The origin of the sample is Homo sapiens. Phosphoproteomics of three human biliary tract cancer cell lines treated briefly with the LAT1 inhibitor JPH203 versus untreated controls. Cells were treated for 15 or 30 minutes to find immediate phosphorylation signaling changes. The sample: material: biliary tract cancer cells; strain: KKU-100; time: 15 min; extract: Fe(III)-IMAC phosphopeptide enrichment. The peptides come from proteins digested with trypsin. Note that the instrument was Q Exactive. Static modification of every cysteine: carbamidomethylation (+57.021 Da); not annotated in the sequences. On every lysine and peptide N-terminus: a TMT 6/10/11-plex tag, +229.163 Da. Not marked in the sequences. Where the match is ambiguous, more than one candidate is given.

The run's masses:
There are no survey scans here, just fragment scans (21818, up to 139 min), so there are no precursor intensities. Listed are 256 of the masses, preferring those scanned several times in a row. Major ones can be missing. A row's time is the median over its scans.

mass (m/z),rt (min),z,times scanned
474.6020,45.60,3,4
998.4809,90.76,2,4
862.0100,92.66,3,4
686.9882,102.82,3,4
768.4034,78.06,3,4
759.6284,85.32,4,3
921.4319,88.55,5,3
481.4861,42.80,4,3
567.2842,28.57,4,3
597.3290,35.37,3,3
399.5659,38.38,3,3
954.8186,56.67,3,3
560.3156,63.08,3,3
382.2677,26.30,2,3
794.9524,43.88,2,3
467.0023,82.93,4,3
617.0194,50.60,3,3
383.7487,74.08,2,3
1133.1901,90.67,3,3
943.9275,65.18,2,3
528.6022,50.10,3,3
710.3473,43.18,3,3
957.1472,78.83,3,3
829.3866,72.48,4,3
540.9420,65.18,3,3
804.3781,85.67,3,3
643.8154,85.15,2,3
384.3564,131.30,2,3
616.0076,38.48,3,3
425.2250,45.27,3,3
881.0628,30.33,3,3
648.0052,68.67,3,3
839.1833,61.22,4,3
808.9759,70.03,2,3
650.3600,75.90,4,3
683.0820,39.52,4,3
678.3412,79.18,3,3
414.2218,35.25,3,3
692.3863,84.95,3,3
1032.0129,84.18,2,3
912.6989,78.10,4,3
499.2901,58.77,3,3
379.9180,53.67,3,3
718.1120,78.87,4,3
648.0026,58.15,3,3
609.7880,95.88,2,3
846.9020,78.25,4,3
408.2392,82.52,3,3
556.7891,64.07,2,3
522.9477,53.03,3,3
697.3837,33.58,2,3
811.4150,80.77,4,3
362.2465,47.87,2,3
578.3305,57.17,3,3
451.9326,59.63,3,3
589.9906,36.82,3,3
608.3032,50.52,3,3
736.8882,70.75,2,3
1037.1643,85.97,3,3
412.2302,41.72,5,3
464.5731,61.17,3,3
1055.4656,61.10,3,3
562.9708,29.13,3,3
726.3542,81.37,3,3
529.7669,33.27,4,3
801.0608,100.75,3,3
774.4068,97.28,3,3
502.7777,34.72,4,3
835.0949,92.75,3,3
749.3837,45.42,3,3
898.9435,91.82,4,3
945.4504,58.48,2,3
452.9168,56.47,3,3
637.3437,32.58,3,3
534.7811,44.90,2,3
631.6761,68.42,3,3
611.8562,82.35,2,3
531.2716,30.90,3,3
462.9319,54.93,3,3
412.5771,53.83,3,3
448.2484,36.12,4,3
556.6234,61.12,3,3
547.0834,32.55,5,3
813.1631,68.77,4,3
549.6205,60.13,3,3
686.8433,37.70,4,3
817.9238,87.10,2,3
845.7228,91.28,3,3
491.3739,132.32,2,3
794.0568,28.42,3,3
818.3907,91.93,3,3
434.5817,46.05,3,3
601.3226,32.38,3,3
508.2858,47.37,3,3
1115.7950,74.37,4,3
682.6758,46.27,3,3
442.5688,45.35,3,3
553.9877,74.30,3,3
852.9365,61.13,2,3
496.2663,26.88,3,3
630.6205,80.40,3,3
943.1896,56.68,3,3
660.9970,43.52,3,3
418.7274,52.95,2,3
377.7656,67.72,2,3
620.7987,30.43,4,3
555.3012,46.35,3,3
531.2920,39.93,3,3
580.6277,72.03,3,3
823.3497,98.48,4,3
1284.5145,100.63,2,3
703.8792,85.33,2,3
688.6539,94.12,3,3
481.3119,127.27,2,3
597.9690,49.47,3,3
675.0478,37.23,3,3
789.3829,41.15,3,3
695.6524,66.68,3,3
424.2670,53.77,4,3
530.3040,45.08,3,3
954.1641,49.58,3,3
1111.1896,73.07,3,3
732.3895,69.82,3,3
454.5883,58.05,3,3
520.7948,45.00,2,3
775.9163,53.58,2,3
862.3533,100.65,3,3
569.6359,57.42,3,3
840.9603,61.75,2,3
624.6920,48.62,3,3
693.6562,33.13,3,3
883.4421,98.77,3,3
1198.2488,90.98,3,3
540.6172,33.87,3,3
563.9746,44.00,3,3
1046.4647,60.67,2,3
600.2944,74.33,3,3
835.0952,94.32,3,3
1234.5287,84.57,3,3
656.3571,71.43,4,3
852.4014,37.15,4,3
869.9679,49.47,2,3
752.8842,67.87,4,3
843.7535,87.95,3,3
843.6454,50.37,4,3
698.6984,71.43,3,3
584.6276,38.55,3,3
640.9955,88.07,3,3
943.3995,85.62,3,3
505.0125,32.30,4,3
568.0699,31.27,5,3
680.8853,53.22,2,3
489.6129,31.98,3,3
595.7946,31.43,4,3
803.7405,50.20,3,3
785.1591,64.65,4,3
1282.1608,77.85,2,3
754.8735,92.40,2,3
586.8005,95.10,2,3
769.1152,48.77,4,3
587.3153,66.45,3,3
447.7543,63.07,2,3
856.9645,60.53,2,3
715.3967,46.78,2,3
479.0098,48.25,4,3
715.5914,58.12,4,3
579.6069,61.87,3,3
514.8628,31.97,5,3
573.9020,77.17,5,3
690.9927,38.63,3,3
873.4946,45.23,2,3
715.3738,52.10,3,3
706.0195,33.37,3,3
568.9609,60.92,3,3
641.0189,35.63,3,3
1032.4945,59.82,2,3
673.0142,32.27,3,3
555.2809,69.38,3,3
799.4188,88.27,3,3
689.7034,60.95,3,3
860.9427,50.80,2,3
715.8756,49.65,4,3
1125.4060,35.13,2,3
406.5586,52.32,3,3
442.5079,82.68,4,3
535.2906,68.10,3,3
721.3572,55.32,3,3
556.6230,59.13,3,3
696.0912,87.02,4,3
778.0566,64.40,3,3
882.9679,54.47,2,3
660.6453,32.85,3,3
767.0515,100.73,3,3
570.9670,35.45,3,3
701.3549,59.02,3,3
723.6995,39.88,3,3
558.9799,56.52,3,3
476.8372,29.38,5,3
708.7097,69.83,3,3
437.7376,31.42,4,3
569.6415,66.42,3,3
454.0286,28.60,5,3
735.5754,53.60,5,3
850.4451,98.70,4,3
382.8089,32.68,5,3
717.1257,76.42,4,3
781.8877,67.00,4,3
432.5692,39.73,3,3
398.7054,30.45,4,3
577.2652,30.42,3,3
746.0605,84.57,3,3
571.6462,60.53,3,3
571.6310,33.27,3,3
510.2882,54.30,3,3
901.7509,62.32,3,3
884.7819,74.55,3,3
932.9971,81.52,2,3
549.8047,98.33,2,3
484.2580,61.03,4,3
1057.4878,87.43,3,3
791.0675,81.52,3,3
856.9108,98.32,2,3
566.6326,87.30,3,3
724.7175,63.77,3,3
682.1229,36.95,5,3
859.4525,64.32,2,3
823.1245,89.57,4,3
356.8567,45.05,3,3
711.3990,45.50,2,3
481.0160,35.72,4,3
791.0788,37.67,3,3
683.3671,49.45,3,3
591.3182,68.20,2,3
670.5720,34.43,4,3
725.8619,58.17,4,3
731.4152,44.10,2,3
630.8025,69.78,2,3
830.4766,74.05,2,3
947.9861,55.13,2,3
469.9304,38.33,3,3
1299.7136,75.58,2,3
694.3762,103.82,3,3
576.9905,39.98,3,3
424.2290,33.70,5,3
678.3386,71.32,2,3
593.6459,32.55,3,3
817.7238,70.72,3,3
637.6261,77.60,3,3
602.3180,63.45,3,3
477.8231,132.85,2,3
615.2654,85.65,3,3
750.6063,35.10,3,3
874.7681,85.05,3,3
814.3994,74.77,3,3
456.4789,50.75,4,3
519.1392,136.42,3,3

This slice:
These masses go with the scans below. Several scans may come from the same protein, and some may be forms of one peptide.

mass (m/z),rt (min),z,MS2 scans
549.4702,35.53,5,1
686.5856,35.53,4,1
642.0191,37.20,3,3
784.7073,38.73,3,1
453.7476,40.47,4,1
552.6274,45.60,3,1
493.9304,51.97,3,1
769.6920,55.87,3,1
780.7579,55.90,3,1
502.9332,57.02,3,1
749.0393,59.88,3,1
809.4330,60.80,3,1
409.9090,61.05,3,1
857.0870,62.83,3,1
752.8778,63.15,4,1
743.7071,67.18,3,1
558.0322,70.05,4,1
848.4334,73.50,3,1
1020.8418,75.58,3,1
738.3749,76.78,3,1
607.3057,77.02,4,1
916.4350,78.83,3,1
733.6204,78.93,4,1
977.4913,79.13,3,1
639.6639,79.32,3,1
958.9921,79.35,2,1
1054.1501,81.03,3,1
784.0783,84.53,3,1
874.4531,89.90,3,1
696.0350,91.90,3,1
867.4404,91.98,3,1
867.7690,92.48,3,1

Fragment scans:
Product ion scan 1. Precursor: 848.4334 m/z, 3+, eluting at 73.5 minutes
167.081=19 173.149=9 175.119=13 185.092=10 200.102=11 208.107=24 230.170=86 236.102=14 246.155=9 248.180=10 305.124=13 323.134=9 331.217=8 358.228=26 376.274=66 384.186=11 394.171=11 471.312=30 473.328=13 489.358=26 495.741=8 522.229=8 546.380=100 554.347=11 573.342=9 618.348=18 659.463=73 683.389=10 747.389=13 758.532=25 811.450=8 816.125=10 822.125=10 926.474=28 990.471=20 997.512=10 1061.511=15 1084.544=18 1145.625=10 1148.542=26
Putative IDs:
1) QLM(ox)EQDASSS(ph)PSAQVIGLK, medium
2) QLM(ox)EQDASSSPS(ph)AQVIGLK, very low
3) QLM(ox)EQDASS(ph)SPSAQVIGLK, very low
Localization is not certain.
From: Oxysterol-binding protein-related protein 3 (OSBPL3, Q9H4L5)
Assigned peaks (best match): [(546.380, "y3"), (230.170, "tag ion"), (659.463, "y4"), (376.274, "y1"), (471.312, "b2"), (926.474, "b6-64"), (489.358, "y2"), (358.228, "b1"), (1148.542, "b8"), (758.532, "y5"), (990.471, "b6"), (167.081, "int PS-18"), (618.348, "b3"), (1084.544, "b8-64"), (1061.511, "b7"), (747.389, "b4"), (200.102, "int AQ"), (384.186, "int PSAQ"), (554.347, "b3-64"), (997.512, "b7-64"), (185.092, "int PS"), (683.389, "b4-64"), (811.450, "b5-64")]

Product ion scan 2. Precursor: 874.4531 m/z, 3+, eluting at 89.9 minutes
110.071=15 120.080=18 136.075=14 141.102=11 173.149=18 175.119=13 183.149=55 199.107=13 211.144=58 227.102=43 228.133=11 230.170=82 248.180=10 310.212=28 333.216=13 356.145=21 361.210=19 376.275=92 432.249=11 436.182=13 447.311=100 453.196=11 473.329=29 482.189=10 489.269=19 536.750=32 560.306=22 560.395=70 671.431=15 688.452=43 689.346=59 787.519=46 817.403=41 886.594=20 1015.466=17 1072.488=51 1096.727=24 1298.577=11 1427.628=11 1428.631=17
Putative IDs:
1) MAGAEQES(ph)GPEEPLVVQLAK, fairly high
From: Cytokine receptor-like factor 2 (CRLF2, Q9HC73)
Assigned peaks: [(447.311, "y2"), (376.275, "y1"), (230.170, "tag ion"), (560.395, "y3"), (689.346, "b5"), (211.144, "int PL"), (183.149, "int PL-28"), (1072.488, "b9-98"), (787.519, "y5"), (227.102, "int PE"), (688.452, "y4"), (817.403, "b6"), (310.212, "int PLV"), (1096.727, "y8"), (560.306, "b4"), (356.145, "int PEE"), (886.594, "y6"), (489.269, "b3"), (361.210, "b1"), (1015.466, "b8-98"), (1428.631, "b12-98 M+1"), (671.431, "y4-17"), (199.107, "int PE-28"), (333.216, "a1"), (1427.628, "b12-98"), (1298.577, "b11-98"), (453.196, "int PEEP"), (432.249, "b2"), (228.133, "int VQ")]

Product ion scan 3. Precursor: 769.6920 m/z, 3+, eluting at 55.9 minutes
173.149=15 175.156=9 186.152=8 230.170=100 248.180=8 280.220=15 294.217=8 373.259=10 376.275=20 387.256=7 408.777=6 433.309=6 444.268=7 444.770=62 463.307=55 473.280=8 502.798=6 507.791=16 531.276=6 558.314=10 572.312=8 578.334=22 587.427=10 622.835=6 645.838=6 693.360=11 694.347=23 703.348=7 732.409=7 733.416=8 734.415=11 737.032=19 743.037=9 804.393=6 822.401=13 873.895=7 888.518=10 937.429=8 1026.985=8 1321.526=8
Putative IDs:
1) KYDY(ph)YYNT(ph)DSK, very low
2) KYDYY(ph)YNT(ph)DSK, very low
3) KYDY(ph)YY(ph)NTDSK, very low
4) KYDY(ph)Y(ph)YNTDSK, very low
Localization is not certain.
From: Ras GTPase-activating-like protein IQGAP2 (IQGAP2, Q13576), if the peptide is right
Assigned peaks (best match): [(230.170, "tag ion"), (463.307, "y2"), (578.334, "y3"), (376.275, "y1"), (737.032, "prec-98^3"), (587.427, "b1"), (294.217, "b1^2"), (873.895, "b9-98^2")]

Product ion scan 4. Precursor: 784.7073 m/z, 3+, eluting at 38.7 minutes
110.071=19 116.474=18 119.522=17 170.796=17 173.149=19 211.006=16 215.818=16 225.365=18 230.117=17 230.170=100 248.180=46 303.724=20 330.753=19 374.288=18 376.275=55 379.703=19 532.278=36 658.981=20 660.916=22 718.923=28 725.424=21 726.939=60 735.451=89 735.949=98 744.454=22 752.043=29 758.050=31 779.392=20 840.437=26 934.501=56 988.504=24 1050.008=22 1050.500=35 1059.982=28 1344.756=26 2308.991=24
Putative IDs: no peptide assigned

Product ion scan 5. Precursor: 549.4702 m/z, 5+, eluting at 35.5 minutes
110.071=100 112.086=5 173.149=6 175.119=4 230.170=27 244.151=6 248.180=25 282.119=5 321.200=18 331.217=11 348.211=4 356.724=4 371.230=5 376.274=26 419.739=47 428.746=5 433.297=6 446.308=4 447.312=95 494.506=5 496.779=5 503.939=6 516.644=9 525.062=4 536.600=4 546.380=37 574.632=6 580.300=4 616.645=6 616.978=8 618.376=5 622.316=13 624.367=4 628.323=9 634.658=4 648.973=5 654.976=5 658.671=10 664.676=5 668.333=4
Putative IDs:
1) TPGRQS(ph)PGPGHRS(ph)PDSGHVAK, medium
2) TPGRQS(ph)PGPGHRSPDS(ph)GHVAK, very low
Localization is not certain.
From: Axin-1 (AXIN1, O15169)
Assigned peaks (best match): [(110.071, "imm. H"), (447.312, "y2"), (419.739, "b6-98^2"), (546.380, "y3"), (230.170, "tag ion"), (376.274, "y1"), (321.200, "b4^2"), (331.217, "b1"), (282.119, "int SGH"), (112.086, "imm. R-17"), (496.779, "b8-98^2"), (624.367, "b4-17")]

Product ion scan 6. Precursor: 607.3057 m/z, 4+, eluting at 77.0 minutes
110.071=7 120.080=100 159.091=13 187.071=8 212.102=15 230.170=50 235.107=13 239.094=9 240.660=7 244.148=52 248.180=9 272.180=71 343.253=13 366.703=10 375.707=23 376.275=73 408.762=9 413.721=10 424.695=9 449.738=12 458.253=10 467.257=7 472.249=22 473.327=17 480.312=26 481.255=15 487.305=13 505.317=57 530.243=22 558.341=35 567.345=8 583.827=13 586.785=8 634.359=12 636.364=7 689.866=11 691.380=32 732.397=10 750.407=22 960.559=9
Putative IDs:
1) LHSS(ph)NPNLSTLDFGEEK, fairly high
2) LHS(ph)SNPNLSTLDFGEEK, very low
Localization is not certain.
From: Oxysterol-binding protein-related protein 3 (OSBPL3, Q9H4L5)
Assigned peaks (best match): [(120.080, "imm. F"), (376.275, "y1"), (505.317, "y2"), (230.170, "tag ion"), (691.380, "y4"), (480.312, "b2"), (375.707, "b5-98^2"), (750.407, "b5-98"), (530.243, "b7^2"), (481.255, "b7-98^2"), (212.102, "int NP"), (343.253, "b1"), (487.305, "y2-18"), (634.359, "y3"), (424.695, "b5^2"), (567.345, "b3"), (586.785, "b8^2"), (187.071, "int GE"), (636.364, "b4-98"), (110.071, "imm. H"), (240.660, "b2^2")]

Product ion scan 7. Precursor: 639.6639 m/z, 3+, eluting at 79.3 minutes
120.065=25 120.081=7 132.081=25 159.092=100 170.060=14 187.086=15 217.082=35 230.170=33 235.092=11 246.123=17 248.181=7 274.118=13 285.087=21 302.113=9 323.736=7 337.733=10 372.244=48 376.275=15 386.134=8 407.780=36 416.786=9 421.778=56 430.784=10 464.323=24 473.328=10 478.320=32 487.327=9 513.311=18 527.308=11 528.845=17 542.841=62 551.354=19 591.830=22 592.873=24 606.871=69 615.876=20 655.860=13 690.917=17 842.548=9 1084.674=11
Putative IDs:
1) SKS(ph)VIEQVSWDT, medium
2) S(ph)KSVIEQVSWDT, very low
Localization is not certain.
From: Myosin phosphatase Rho-interacting protein (MPRIP, Q6WCQ1)
Assigned peaks (best match): [(159.092, "imm. W"), (606.871, "b7-98^2"), (542.841, "b6-98^2"), (421.778, "b4-98^2"), (372.244, "b3-98^2"), (217.082, "y2-18"), (230.170, "tag ion"), (478.320, "b5-98^2"), (120.065, "y1"), (591.830, "b6^2"), (246.123, "int SW-28"), (274.118, "int SW"), (655.860, "b7^2"), (1084.674, "b6-98"), (527.308, "b5^2"), (235.092, "y2"), (337.733, "b2^2"), (302.113, "int WD"), (842.548, "b4-98")]

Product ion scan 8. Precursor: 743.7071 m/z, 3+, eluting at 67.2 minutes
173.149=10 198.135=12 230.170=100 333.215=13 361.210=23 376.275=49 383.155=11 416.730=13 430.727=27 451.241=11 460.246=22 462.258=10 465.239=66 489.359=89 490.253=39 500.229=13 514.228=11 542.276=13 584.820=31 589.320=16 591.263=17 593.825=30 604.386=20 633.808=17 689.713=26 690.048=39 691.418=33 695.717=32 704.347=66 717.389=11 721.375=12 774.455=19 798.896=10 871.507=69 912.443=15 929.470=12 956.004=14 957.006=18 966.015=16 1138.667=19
Putative IDs:
1) MEVDRS(ph)PGLPM(ox)SDLK, high
From: Myosin phosphatase Rho-interacting protein (MPRIP, Q6WCQ1)
Assigned peaks: [(230.170, "tag ion"), (489.359, "y2"), (871.507, "y6-64"), (704.347, "b4"), (465.239, "b6-98^2"), (376.275, "y1"), (490.253, "b2"), (691.418, "y4"), (430.727, "b5^2"), (361.210, "b1"), (604.386, "y3"), (1138.667, "y9-64"), (774.455, "y5-64"), (591.263, "b8^2"), (589.320, "b3"), (333.215, "a1"), (542.276, "b8-98^2"), (929.470, "b6-98"), (514.228, "b6^2"), (462.258, "a2")]

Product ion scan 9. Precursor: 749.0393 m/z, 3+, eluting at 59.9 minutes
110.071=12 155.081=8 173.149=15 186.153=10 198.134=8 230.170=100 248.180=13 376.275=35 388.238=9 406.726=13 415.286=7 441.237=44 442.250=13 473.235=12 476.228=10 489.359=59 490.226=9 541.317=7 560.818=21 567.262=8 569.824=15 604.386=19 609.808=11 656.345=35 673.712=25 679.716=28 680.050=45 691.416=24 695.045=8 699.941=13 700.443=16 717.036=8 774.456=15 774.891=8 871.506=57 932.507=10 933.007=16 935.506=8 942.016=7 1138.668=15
Compared with scan 8, the neutral mass is about 16.00 Da heavier. Recurring here: scan 8's y1, y2, y3 and y4.
Putative IDs:
1) M(ox)EVDRS(ph)PGLPM(ox)SDLK, fairly high
From: Myosin phosphatase Rho-interacting protein (MPRIP, Q6WCQ1)
Assigned peaks: [(230.170, "tag ion"), (489.359, "y2"), (871.506, "y6-64"), (376.275, "y1"), (656.345, "b4-64"), (691.416, "y4"), (604.386, "y3"), (1138.668, "y9-64"), (774.456, "y5-64"), (442.250, "b2-64"), (473.235, "b6-98^2"), (935.506, "y6"), (541.317, "b3-64")]

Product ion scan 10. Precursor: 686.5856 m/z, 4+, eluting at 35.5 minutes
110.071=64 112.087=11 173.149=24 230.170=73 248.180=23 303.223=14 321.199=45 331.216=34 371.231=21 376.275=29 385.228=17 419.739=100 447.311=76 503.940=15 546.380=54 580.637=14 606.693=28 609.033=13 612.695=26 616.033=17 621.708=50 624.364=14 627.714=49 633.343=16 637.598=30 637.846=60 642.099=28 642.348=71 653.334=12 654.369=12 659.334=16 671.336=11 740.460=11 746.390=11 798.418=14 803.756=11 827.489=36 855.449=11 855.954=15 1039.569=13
Putative IDs:
1) TPGRQS(ph)PGPGHRS(ph)PDSGHVAK, high
From: Axin-1 (AXIN1, O15169)
Assigned peaks: [(419.739, "b6-98^2"), (447.311, "y2"), (230.170, "tag ion"), (642.348, "b11-98^2"), (110.071, "imm. H"), (546.380, "y3"), (321.199, "b4^2"), (827.489, "y6"), (331.216, "b1"), (376.275, "y1"), (385.228, "b5^2"), (855.954, "y15-98^2 M+1"), (624.364, "b4-17"), (303.223, "a1"), (1039.569, "y8"), (740.460, "y5"), (112.087, "imm. R-17"), (855.449, "y15-98^2")]

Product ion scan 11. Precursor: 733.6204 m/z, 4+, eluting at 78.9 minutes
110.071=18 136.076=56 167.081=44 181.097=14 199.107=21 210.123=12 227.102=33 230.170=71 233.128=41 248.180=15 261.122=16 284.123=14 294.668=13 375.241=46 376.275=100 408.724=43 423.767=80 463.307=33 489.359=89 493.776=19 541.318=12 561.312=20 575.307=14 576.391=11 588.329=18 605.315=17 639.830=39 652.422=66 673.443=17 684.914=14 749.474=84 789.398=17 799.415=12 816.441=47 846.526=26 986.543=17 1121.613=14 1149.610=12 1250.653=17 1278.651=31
Putative IDs:
1) RSDLDLGYEPEGSAS(ph)PTPPYLK selected as M+1, low
2) RSDLDLGYEPEGSASPT(ph)PPYLK selected as M+1, very low
3) RSDLDLGYEPEGS(ph)ASPTPPYLK selected as M+1, very low
Localization is not certain.
From: Axin-1 (AXIN1, O15169)
Assigned peaks (best match): [(376.275, "y1"), (489.359, "y2"), (749.474, "y4"), (423.767, "y5^2"), (230.170, "tag ion"), (652.422, "y3"), (136.076, "imm. Y"), (816.441, "b5"), (375.241, "y4^2"), (408.724, "b5^2"), (233.128, "int PY-28"), (639.830, "b9^2"), (227.102, "int EP"), (1278.651, "b9"), (846.526, "y5"), (199.107, "int PT"), (493.776, "b7^2"), (588.329, "b3"), (1250.653, "a9"), (986.543, "b7"), (261.122, "int PY"), (575.307, "b8^2"), (181.097, "int PT-18"), (1121.613, "a8"), (284.123, "int PEG"), (294.668, "b3^2"), (1149.610, "b8"), (799.415, "b5-17")]

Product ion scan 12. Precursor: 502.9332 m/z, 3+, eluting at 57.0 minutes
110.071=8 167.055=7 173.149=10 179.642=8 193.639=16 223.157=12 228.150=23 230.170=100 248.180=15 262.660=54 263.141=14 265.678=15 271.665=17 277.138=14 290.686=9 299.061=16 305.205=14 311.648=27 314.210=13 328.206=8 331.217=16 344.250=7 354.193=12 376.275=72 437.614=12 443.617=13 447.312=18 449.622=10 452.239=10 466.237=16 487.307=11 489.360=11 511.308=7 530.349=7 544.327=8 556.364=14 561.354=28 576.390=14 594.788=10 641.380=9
Putative IDs:
1) RS(ph)S(ph)LLNAK, fairly high
2) RS(ph)S(ph)ILNAK, very low
I/L variants: identical fragment masses.
From: Rap guanine nucleotide exchange factor 6 (RAPGEF6, Q8TEU7) (or a close relative)
Assigned peaks (best match): [(230.170, "tag ion"), (376.275, "y1"), (561.354, "y3"), (311.648, "b3-98^2"), (228.150, "b2-98^2"), (447.312, "y2"), (193.639, "b1^2"), (277.138, "b2^2"), (544.327, "y3-17")]

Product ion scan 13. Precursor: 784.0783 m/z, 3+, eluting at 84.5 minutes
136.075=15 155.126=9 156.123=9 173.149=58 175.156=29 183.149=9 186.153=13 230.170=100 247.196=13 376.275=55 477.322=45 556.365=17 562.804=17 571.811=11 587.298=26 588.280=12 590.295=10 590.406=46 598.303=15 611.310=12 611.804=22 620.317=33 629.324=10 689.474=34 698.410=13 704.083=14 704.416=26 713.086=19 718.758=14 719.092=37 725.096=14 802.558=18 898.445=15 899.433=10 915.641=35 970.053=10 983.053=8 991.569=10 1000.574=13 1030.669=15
Putative IDs:
1) S(ph)TS(ph)RDRLDDIIVLTK, low
2) S(ph)T(ph)SRDRLDDIIVLTK, very low
3) ST(ph)S(ph)RDRLDDIIVLTK, very low
Localization is not certain.
From: LysM and putative peptidoglycan-binding domain-containing protein 3 (LYSMD3, Q7Z3D4)
Assigned peaks (best match): [(230.170, "tag ion"), (376.275, "y1"), (590.406, "y3"), (477.322, "y2"), (915.641, "y6"), (689.474, "y4"), (802.558, "y5"), (1030.669, "y7")]

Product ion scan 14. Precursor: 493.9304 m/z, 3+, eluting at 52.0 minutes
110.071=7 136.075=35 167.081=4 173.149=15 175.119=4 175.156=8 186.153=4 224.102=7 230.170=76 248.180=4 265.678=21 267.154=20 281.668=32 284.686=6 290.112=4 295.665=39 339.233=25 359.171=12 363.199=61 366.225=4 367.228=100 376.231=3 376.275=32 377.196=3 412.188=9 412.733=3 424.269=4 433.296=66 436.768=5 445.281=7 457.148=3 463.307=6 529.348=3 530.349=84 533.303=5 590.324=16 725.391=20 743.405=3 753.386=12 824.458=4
Putative IDs:
1) HPS(ph)GYVPGK, high
From: Cell surface hyaluronidase CEMIP2 (CEMIP2, Q9UHN6)
Assigned peaks: [(367.228, "b1"), (530.349, "y3"), (230.170, "tag ion"), (433.296, "y2"), (295.665, "b4-98^2"), (136.075, "imm. Y"), (376.275, "y1"), (339.233, "a1"), (265.678, "y3^2"), (267.154, "b3-98^2"), (590.324, "b4-98"), (753.386, "b5-98"), (110.071, "imm. H"), (533.303, "b3-98"), (377.196, "b5-98^2")]

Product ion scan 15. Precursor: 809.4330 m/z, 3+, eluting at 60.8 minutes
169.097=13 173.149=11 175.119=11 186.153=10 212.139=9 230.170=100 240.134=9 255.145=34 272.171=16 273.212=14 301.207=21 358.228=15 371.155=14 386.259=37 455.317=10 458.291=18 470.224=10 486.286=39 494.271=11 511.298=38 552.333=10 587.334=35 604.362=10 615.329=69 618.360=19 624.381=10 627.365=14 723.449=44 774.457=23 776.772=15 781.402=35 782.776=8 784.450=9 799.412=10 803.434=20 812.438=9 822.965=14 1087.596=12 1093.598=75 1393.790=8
Putative IDs:
1) AGQEPS(ph)PKPGTDVIPAAPR, high
From: FLYWCH-type zinc finger-containing protein 1 (FLYWCH1, Q4VC44)
Assigned peaks: [(230.170, "tag ion"), (1093.598, "y11"), (615.329, "b4"), (723.449, "y7"), (486.286, "b3"), (511.298, "y5"), (587.334, "a4"), (781.402, "b6-98"), (255.145, "y2-17"), (774.457, "y13^2"), (301.207, "b1"), (803.434, "prec-18^3"), (618.360, "b8-98^2"), (458.291, "a3"), (272.171, "y2"), (776.772, "prec-98^3"), (358.228, "b2"), (273.212, "a1"), (371.155, "int PGTD"), (169.097, "int PA"), (175.119, "y1"), (494.271, "y5-17"), (455.317, "int PK"), (470.224, "int PGTDV"), (624.381, "y6"), (240.134, "int PAA")]

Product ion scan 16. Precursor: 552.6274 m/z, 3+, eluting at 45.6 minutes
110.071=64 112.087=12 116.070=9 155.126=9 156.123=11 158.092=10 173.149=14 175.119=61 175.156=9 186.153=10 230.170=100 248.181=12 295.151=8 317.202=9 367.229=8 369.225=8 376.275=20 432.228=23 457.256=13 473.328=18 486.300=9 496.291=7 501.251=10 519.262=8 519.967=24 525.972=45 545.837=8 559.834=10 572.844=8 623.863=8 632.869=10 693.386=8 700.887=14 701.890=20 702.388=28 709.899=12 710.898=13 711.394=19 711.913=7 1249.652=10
Putative IDs:
1) SDS(ph)IKFQHR, fairly high
From: Disks large homolog 5 (DLG5, Q8TDM6)
Assigned peaks: [(230.170, "tag ion"), (110.071, "imm. H"), (175.119, "y1"), (519.967, "prec-98^3"), (432.228, "b2"), (112.087, "imm. R-17"), (501.251, "b3-98"), (158.092, "y1-17"), (559.834, "b6-98^2"), (317.202, "b1"), (486.300, "b5-98^2"), (295.151, "y2-17"), (623.863, "b7-98^2")]

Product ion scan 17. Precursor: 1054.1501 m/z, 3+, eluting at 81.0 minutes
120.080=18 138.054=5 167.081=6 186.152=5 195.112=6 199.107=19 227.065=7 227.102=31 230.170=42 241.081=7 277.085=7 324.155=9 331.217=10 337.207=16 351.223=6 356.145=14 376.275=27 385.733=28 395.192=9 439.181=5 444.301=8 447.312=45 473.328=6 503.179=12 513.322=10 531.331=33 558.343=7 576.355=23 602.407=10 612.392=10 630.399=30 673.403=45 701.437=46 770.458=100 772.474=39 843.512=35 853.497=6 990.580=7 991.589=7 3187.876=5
Putative IDs:
1) TLSVAAAFNEDEDS(ph)EPEEM(ox)PPEAK, high
From: PEST proteolytic signal-containing nuclear protein (PCNP, Q8WW12)
Assigned peaks: [(770.458, "y5"), (701.437, "b5"), (673.403, "y4"), (447.312, "y2"), (230.170, "tag ion"), (772.474, "b6"), (843.512, "b7"), (531.331, "b3"), (227.102, "int EP"), (630.399, "b4"), (385.733, "y5^2"), (376.275, "y1"), (576.355, "y3"), (199.107, "int EP-28"), (120.080, "imm. F"), (337.207, "y4^2"), (356.145, "int EPE"), (503.179, "int PEEM(ox)"), (331.217, "b1"), (602.407, "a4"), (513.322, "b3-18"), (612.392, "b4-18"), (324.155, "int PPE"), (395.192, "int PPEA"), (444.301, "b2"), (991.589, "b8 M+1"), (990.580, "b8"), (277.085, "int EM(ox)"), (558.343, "y3-18"), (195.112, "int PP"), (853.497, "y6-64")]

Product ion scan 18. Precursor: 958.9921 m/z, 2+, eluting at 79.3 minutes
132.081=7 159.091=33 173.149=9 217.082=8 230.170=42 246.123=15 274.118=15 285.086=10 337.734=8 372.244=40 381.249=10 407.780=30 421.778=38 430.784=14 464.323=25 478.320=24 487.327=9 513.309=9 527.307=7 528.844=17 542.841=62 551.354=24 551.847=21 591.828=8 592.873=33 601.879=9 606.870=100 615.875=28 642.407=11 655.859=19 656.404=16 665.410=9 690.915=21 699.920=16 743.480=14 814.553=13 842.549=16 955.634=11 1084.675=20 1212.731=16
Putative IDs:
1) SKS(ph)VIEQVSWDT, low
2) S(ph)KSVIEQVSWDT, very low
Localization is not certain.
From: Myosin phosphatase Rho-interacting protein (MPRIP, Q6WCQ1)
Assigned peaks (best match): [(606.870, "b7-98^2"), (542.841, "b6-98^2"), (230.170, "tag ion"), (159.091, "imm. W"), (1084.675, "b6-98"), (655.859, "b7^2"), (842.549, "b4-98"), (656.404, "b8-98^2"), (1212.731, "b7-98"), (699.920, "b9-98^2"), (246.123, "int SW-28"), (274.118, "int SW"), (743.480, "b3-98"), (955.634, "b5-98"), (591.828, "b6^2"), (217.082, "y2-18")]

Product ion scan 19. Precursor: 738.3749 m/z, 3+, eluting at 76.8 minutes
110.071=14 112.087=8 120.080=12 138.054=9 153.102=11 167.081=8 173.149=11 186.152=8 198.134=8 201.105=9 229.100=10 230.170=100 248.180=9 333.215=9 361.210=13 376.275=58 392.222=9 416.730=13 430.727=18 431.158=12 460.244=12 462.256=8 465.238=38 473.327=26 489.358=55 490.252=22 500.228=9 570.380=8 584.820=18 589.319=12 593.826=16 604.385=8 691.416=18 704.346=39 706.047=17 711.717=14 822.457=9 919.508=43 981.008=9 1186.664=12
Compared with scan 8, the neutral mass is about 16.00 Da lighter. The peaks in common include that scan's b2, b3, b4, b5^2, y1, y2, y3 and y4.
Putative IDs:
1) MEVDRS(ph)PGLPMSDLK, high
From: Myosin phosphatase Rho-interacting protein (MPRIP, Q6WCQ1)
Assigned peaks: [(230.170, "tag ion"), (376.275, "y1"), (489.358, "y2"), (919.508, "y6"), (704.346, "b4"), (465.238, "b6-98^2"), (490.252, "b2"), (430.727, "b5^2"), (691.416, "y4"), (361.210, "b1"), (589.319, "b3"), (431.158, "int PMSD"), (1186.664, "y9"), (229.100, "int PM"), (822.457, "y5"), (201.105, "int PM-28"), (333.215, "a1"), (112.087, "imm. R-17"), (604.385, "y3"), (462.256, "a2")]

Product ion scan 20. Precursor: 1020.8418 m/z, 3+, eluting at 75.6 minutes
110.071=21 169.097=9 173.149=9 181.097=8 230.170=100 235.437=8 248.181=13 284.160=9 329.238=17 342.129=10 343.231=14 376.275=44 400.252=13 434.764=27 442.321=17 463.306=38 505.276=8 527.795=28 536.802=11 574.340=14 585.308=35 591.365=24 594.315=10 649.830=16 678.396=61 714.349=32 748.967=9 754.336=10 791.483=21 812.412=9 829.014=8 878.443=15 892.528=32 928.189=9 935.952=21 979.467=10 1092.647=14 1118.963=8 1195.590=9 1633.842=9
Putative IDs:
1) VLSRNS(ph)ADDEELTNDSLTLSQSK, high
From: PHD finger protein 14 (PHF14, O94880)
Assigned peaks: [(230.170, "tag ion"), (678.396, "y4"), (376.275, "y1"), (463.306, "y2"), (585.308, "b9-98^2"), (892.528, "y6"), (714.349, "b11-98^2"), (527.795, "b8-98^2"), (434.764, "b6-98^2"), (591.365, "y3"), (791.483, "y5"), (935.952, "b15-98^2"), (329.238, "b1"), (442.321, "b2"), (649.830, "b10-98^2"), (878.443, "b14-98^2"), (343.231, "b4^2"), (574.340, "y3-17"), (1092.647, "y8"), (400.252, "b5^2"), (979.467, "b16-98^2"), (754.336, "b11-18^2")]

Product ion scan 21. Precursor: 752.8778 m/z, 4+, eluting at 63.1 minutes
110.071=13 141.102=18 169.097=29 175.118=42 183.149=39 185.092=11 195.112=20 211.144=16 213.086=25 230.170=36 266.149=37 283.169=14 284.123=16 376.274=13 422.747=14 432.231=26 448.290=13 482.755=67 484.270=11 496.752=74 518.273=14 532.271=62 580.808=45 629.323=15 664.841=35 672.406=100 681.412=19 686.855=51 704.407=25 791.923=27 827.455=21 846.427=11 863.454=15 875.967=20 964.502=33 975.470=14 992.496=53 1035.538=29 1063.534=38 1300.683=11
Putative IDs:
1) RDFTNEAPPAPLPDASASPLS(ph)PHRR, medium
2) RDFTNEAPPAPLPDASAS(ph)PLSPHRR, very low
3) RDFTNEAPPAPLPDAS(ph)ASPLSPHRR, very low
Localization is not certain.
From: Myosin phosphatase Rho-interacting protein (MPRIP, Q6WCQ1)
Assigned peaks (best match): [(496.752, "b6^2"), (532.271, "b7^2"), (992.496, "b6"), (686.855, "y13-98^2"), (175.118, "y1"), (183.149, "int PL-28"), (1063.534, "b7"), (266.149, "int APP"), (230.170, "tag ion"), (664.841, "b10^2"), (964.502, "a6"), (1035.538, "a7"), (169.097, "int AP"), (791.923, "y15-98^2"), (432.231, "b5^2"), (213.086, "int PD"), (195.112, "int PP"), (141.102, "int AP-28"), (284.123, "int PDA"), (211.144, "int PL"), (863.454, "b5"), (629.323, "b9^2"), (422.747, "y7-98^2"), (975.470, "b6-17"), (283.169, "y4^2"), (110.071, "imm. H"), (185.092, "int SP"), (484.270, "b2-17"), (846.427, "b5-17")]

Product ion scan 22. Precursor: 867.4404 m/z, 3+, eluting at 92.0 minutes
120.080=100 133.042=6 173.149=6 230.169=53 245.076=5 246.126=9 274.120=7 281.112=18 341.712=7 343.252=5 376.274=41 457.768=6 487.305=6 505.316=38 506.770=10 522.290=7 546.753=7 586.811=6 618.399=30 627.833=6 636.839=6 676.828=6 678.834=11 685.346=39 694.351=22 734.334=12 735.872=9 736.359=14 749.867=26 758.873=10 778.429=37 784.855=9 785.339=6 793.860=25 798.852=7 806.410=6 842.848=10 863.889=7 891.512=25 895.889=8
Putative IDs:
1) LNRS(ph)NSELEDEILCLEK, medium
2) LNRSNS(ph)ELEDEILCLEK, very low
Localization is not certain.
From: Melanoma inhibitory activity protein 2 (MIA2, Q96PC5) (or a close relative)
Assigned peaks (best match): [(230.169, "tag ion"), (376.274, "y1"), (685.346, "b10-98^2"), (505.316, "y2"), (778.429, "y4"), (618.399, "y3"), (749.867, "b11-98^2"), (891.512, "y5"), (734.334, "b10^2"), (506.770, "b7-98^2"), (246.126, "int LC-28"), (274.120, "int LC"), (798.852, "b11^2"), (546.753, "b7-18^2"), (341.712, "b4-98^2"), (133.042, "imm. C(cam)"), (487.305, "y2-18"), (806.410, "b12-98^2"), (627.833, "b9-98^2"), (343.252, "b1"), (245.076, "int ED")]

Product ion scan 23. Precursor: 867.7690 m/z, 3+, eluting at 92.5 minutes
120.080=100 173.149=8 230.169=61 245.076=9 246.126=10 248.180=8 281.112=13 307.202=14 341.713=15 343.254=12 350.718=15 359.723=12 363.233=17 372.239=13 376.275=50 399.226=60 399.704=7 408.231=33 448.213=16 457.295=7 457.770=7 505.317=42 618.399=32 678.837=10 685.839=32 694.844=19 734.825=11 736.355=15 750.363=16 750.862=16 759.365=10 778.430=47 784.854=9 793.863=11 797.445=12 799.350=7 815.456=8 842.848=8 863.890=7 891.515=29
Putative IDs:
1) LNRSN(deam)S(ph)ELEDEILCLEK, fairly high
From: Melanoma inhibitory activity protein 2 (MIA2, Q96PC5) (or a close relative)
Assigned peaks: [(230.169, "tag ion"), (399.226, "b5-18^2"), (376.275, "y1"), (778.430, "y4"), (505.317, "y2"), (408.231, "b5^2"), (685.839, "b10-98^2"), (618.399, "y3"), (891.515, "y5"), (750.862, "b11-98^2 M+1"), (750.363, "b11-98^2"), (341.713, "b4-18^2"), (350.718, "b4^2"), (307.202, "b3^2"), (797.445, "b5-18"), (343.254, "b1"), (734.825, "b10^2"), (245.076, "int ED"), (815.456, "b5"), (457.295, "b2"), (799.350, "b11^2")]

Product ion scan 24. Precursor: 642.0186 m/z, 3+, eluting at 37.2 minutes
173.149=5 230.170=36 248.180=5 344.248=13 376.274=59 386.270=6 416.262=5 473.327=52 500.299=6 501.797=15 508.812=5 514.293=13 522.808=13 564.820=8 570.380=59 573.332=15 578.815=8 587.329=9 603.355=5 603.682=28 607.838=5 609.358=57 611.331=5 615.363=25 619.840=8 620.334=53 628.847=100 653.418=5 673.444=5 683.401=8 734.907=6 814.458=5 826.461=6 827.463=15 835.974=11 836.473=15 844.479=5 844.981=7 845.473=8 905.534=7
Putative IDs:
1) RTVNSTRET(ph)PPK, high
From: Heterochromatin protein 1-binding protein 3 (HP1BP3, Q5SSJ5)
Assigned peaks: [(628.847, "b9-98^2"), (376.274, "y1"), (570.380, "y3"), (609.358, "prec-98^3"), (473.327, "y2"), (230.170, "tag ion"), (522.808, "b7^2"), (514.293, "b7-17^2"), (587.329, "b8^2"), (578.815, "b8-17^2"), (683.401, "b4-17"), (386.270, "b1"), (653.418, "y4-98")]

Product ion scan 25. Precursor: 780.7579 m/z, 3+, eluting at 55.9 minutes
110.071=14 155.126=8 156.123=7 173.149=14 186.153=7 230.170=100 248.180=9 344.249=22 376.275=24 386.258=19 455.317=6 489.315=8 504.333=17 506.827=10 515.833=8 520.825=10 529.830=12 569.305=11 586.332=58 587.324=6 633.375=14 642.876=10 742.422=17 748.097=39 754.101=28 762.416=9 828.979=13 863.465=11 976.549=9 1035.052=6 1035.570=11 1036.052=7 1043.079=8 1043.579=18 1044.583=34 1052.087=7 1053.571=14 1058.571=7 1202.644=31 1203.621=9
Putative IDs:
1) RMS(ph)PKPELTEEQK, high
From: Centrin-2 (CETN2, P41208)
Assigned peaks: [(230.170, "tag ion"), (586.332, "b3-98"), (748.097, "prec-98^3"), (1202.644, "y8"), (376.275, "y1"), (504.333, "y2"), (633.375, "y3"), (828.979, "y10^2"), (863.465, "y5"), (520.825, "b5-98^2"), (976.549, "y6"), (762.416, "y4"), (489.315, "a2")]

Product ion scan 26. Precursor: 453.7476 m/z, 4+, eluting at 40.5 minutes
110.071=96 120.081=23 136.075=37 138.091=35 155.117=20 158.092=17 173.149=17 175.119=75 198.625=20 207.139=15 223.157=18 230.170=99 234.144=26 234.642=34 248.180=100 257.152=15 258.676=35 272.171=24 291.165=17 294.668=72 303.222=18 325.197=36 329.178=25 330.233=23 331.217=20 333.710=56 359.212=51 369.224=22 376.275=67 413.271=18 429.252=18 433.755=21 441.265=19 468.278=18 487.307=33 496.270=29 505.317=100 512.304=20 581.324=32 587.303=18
Putative IDs:
1) RSDS(ph)IKFQHR, fairly high
From: Disks large homolog 5 (DLG5, Q8TDM6)
Assigned peaks: [(230.170, "tag ion"), (110.071, "imm. H"), (175.119, "y1"), (294.668, "b3^2"), (329.178, "b4-98^2"), (120.081, "imm. F"), (429.252, "prec-98^4"), (587.303, "y4"), (158.092, "y1-17")]

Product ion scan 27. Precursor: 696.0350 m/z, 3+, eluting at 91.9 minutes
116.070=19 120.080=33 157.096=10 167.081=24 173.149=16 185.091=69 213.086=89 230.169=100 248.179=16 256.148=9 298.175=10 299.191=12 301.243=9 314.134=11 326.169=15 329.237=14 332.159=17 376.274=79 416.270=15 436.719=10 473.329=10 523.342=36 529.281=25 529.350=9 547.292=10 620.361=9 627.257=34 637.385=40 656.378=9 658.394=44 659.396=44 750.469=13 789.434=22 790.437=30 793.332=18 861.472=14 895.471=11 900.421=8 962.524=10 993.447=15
Putative IDs:
1) S(ph)TEPSVTPDLLNFK, low
2) ST(ph)EPSVTPDLLNFK, very low
Localization is not certain.
From: Myosin phosphatase Rho-interacting protein (MPRIP, Q6WCQ1)
Assigned peaks (best match): [(230.169, "tag ion"), (376.274, "y1"), (637.385, "y3"), (523.342, "y2"), (627.257, "b3"), (120.080, "imm. F"), (529.281, "b3-98"), (793.332, "b5-18"), (326.169, "int PDL"), (993.447, "b7-18"), (750.469, "y4"), (314.134, "int EPS"), (298.175, "int VTP"), (620.361, "y3-17")]

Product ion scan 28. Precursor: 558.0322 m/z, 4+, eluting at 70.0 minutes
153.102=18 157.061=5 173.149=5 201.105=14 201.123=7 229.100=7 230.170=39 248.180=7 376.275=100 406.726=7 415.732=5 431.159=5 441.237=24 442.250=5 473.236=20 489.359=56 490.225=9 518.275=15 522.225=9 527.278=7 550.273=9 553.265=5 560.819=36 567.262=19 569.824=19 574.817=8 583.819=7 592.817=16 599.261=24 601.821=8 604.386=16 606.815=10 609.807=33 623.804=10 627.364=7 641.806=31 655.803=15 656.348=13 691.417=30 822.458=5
The same neutral mass as scan 8, at another charge, but 3 min later. A modification may sit on another residue here, which would move the fragments between the two sites. Recurring here: scan 8's y1, y2, y3 and y4.
Putative IDs:
1) M(ox)EVDRS(ph)PGLPMSDLK, high
From: Myosin phosphatase Rho-interacting protein (MPRIP, Q6WCQ1)
Assigned peaks: [(376.275, "y1"), (489.359, "y2"), (230.170, "tag ion"), (691.417, "y4"), (599.261, "b8^2"), (473.236, "b6-98^2"), (604.386, "y3"), (655.803, "b9^2"), (201.105, "int PM-28"), (656.348, "b4-64"), (606.815, "b9-98^2"), (550.273, "b8-98^2"), (522.225, "b6^2"), (229.100, "int PM"), (822.458, "y5"), (442.250, "b2-64"), (431.159, "int PMSD")]

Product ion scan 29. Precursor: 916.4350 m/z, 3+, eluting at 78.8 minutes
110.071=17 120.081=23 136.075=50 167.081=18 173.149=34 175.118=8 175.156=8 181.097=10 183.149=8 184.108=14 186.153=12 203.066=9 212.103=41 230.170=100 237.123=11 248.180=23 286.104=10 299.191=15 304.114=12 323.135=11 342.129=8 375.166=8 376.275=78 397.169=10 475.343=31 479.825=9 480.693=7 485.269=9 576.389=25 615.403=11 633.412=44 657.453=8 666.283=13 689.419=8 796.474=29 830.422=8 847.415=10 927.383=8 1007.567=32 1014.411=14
Putative IDs:
1) S(ph)WTSSSSLSDTYEPNYGTVK, fairly high
From: Rap guanine nucleotide exchange factor 6 (RAPGEF6, Q8TEU7)
Assigned peaks: [(230.170, "tag ion"), (376.275, "y1"), (136.075, "imm. Y"), (633.412, "y4"), (212.103, "int PN"), (1007.567, "y7"), (475.343, "y2"), (796.474, "y5"), (576.389, "y3"), (1014.411, "b7-18"), (184.108, "int PN-28"), (666.283, "b3-18"), (304.114, "int SDT"), (615.403, "y4-18"), (286.104, "int SDT-18"), (397.169, "b1"), (847.415, "b6-98"), (485.269, "b2-98"), (203.066, "int SD"), (375.166, "int WTS"), (927.383, "b6-18")]

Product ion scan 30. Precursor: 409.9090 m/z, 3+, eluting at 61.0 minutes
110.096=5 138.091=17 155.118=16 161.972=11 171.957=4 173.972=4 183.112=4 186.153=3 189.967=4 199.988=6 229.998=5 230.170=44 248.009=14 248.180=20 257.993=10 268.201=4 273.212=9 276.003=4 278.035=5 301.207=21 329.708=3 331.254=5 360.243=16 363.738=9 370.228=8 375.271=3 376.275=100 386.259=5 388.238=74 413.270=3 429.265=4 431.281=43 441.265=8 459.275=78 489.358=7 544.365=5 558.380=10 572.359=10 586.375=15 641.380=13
Putative IDs:
1) ASAIS(ph)IK, fairly high
From: PEST proteolytic signal-containing nuclear protein (PCNP, Q8WW12)
Assigned peaks: [(376.275, "y1"), (459.275, "b3"), (388.238, "b2"), (230.170, "tag ion"), (431.281, "a3"), (301.207, "b1"), (360.243, "a2"), (641.380, "b5-98"), (558.380, "y3-98"), (572.359, "b4"), (273.212, "a1"), (370.228, "b2-18"), (441.265, "b3-18"), (489.358, "y2"), (544.365, "a4")]

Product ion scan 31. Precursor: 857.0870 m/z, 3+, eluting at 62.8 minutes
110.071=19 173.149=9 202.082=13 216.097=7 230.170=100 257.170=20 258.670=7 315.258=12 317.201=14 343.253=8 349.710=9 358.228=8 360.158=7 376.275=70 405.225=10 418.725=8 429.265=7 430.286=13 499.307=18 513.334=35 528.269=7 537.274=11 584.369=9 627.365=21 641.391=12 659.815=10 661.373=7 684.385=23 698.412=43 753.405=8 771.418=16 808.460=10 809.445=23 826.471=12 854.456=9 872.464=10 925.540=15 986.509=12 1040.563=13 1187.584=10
Putative IDs:
1) SLS(ph)QGSTNSNMLDVQGGAHK, fairly high
From: Rap guanine nucleotide exchange factor 6 (RAPGEF6, Q8TEU7)
Assigned peaks: [(230.170, "tag ion"), (376.275, "y1"), (698.412, "y5"), (513.334, "y2"), (809.445, "y6-17"), (684.385, "b5-98"), (627.365, "b4-98"), (257.170, "y2^2"), (110.071, "imm. H"), (499.307, "b3-98"), (771.418, "b6-98"), (925.540, "y7"), (317.201, "b1"), (202.082, "int NS"), (430.286, "b2"), (1040.563, "y8"), (826.471, "y6"), (641.391, "y4"), (986.509, "b8-98"), (1187.584, "b10-98"), (405.225, "y6-17^2"), (872.464, "b7-98"), (584.369, "y3"), (349.710, "y5^2"), (216.097, "int TN"), (360.158, "int MLD")]

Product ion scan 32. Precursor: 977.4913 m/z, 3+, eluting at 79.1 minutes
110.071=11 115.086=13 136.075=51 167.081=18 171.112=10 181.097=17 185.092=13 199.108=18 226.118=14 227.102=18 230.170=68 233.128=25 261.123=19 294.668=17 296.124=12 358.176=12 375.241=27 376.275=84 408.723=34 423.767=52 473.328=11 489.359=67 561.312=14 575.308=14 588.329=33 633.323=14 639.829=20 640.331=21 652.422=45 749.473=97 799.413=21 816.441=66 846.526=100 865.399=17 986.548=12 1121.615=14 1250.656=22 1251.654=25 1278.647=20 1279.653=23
Putative IDs:
1) RSDLDLGYEPEGSASPT(ph)PPYLK, low
2) RSDLDLGYEPEGSAS(ph)PTPPYLK, very low
3) RSDLDLGYEPEGS(ph)ASPTPPYLK, very low
Localization is not certain.
From: Axin-1 (AXIN1, O15169)
Assigned peaks (best match): [(846.526, "y5"), (749.473, "y4"), (376.275, "y1"), (230.170, "tag ion"), (489.359, "y2"), (816.441, "b5"), (423.767, "y5^2"), (136.075, "imm. Y"), (652.422, "y3"), (408.723, "b5^2"), (588.329, "b3"), (375.241, "y4^2"), (233.128, "int PY-28"), (1251.654, "a9 M+1"), (1279.653, "b9 M+1"), (1250.656, "a9"), (640.331, "b9^2 M+1"), (799.413, "b5-17"), (1278.647, "b9"), (639.829, "b9^2"), (261.123, "int PY"), (199.108, "int EP-28"), (167.081, "int SP-18"), (227.102, "int EP"), (294.668, "b3^2"), (575.308, "b8^2"), (633.323, "y9-17^2"), (185.092, "int SP"), (358.176, "int PPY"), (986.548, "b7"), (171.112, "int LG")]

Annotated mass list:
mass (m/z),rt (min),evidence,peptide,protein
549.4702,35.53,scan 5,TPGRQS(ph)PGPGHRS(ph)PDSGHVAK (site uncertain),AXIN1
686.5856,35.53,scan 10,TPGRQS(ph)PGPGHRS(ph)PDSGHVAK,AXIN1
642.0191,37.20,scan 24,RTVNSTRET(ph)PPK,HP1BP3
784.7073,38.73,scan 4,unknown,-
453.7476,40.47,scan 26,RSDS(ph)IKFQHR,DLG5
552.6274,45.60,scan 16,SDS(ph)IKFQHR,DLG5
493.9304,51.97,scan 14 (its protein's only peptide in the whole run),HPS(ph)GYVPGK,CEMIP2 (rests on one peptide)
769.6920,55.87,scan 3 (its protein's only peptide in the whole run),KYDY(ph)YYNT(ph)DSK (only a guess),"IQGAP2, if the peptide is right (rests on one peptide)"
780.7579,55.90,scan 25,RMS(ph)PKPELTEEQK,CETN2
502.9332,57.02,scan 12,RS(ph)S(ph)LLNAK,RAPGEF6 (or a close relative)
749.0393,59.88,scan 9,M(ox)EVDRS(ph)PGLPM(ox)SDLK,MPRIP
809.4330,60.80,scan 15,AGQEPS(ph)PKPGTDVIPAAPR,FLYWCH1
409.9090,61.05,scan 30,ASAIS(ph)IK,PCNP
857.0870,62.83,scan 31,SLS(ph)QGSTNSNMLDVQGGAHK,RAPGEF6
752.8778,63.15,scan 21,RDFTNEAPPAPLPDASASPLS(ph)PHRR (site uncertain),MPRIP
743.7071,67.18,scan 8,MEVDRS(ph)PGLPM(ox)SDLK,MPRIP
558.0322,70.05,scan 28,M(ox)EVDRS(ph)PGLPMSDLK,MPRIP
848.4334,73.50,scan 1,QLM(ox)EQDASSS(ph)PSAQVIGLK (site uncertain),OSBPL3
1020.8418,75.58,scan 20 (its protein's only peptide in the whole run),VLSRNS(ph)ADDEELTNDSLTLSQSK,PHF14 (rests on one peptide)
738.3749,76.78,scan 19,MEVDRS(ph)PGLPMSDLK,MPRIP
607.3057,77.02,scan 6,LHSS(ph)NPNLSTLDFGEEK (site uncertain),OSBPL3
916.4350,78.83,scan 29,S(ph)WTSSSSLSDTYEPNYGTVK,RAPGEF6
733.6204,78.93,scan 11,RSDLDLGYEPEGSAS(ph)PTPPYLK selected as M+1 (site uncertain),AXIN1
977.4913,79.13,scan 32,RSDLDLGYEPEGSASPT(ph)PPYLK (site uncertain),AXIN1
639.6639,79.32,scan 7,SKS(ph)VIEQVSWDT (site uncertain),MPRIP
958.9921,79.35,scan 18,SKS(ph)VIEQVSWDT (site uncertain),MPRIP
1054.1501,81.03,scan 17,TLSVAAAFNEDEDS(ph)EPEEM(ox)PPEAK,PCNP
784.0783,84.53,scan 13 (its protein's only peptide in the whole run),S(ph)TS(ph)RDRLDDIIVLTK (site uncertain),LYSMD3 (rests on one peptide)
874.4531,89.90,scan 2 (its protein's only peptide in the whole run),MAGAEQES(ph)GPEEPLVVQLAK,CRLF2 (rests on one peptide)
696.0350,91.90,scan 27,S(ph)TEPSVTPDLLNFK (site uncertain),MPRIP
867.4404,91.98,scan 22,LNRS(ph)NSELEDEILCLEK (site uncertain),MIA2 (or a close relative)
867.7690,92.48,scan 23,LNRSN(deam)S(ph)ELEDEILCLEK,MIA2 (or a close relative)

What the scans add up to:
- Scans 1 and 6: 2 peptides of Oxysterol-binding protein-related protein 3 (OSBPL3, Q9H4L5). These scans cover residues 301-317 and 363-381 of its 887 residues.
- Scans 5, 10, 11 and 32: 2 peptides of Axin-1 (AXIN1, O15169). These scans cover residues 63-84 and 481-501 of its 862 residues.
- Scans 7, 8, 9, 18, 19, 21, 27 and 28: 4 peptides of Myosin phosphatase Rho-interacting protein (MPRIP, Q6WCQ1). These scans cover residues 345-369, 377-390, 614-628 and 1014-1025 of its 1025 residues.
- Scans 12, 29 and 31: 3 peptides of Rap guanine nucleotide exchange factor 6 (RAPGEF6, Q8TEU7). These scans cover residues 1068-1087, 1092-1099 and 1432-1451 of its 1601 residues. 1 of the peptides could also come from a close relative.
- Scans 16 and 26: 2 peptides of Disks large homolog 5 (DLG5, Q8TDM6). These scans cover residues 1018-1027 of its 1919 residues.
- Scans 17 and 30: 2 peptides of PEST proteolytic signal-containing nuclear protein (PCNP, Q8WW12). These scans cover residues 83-89 and 106-129 of its 178 residues.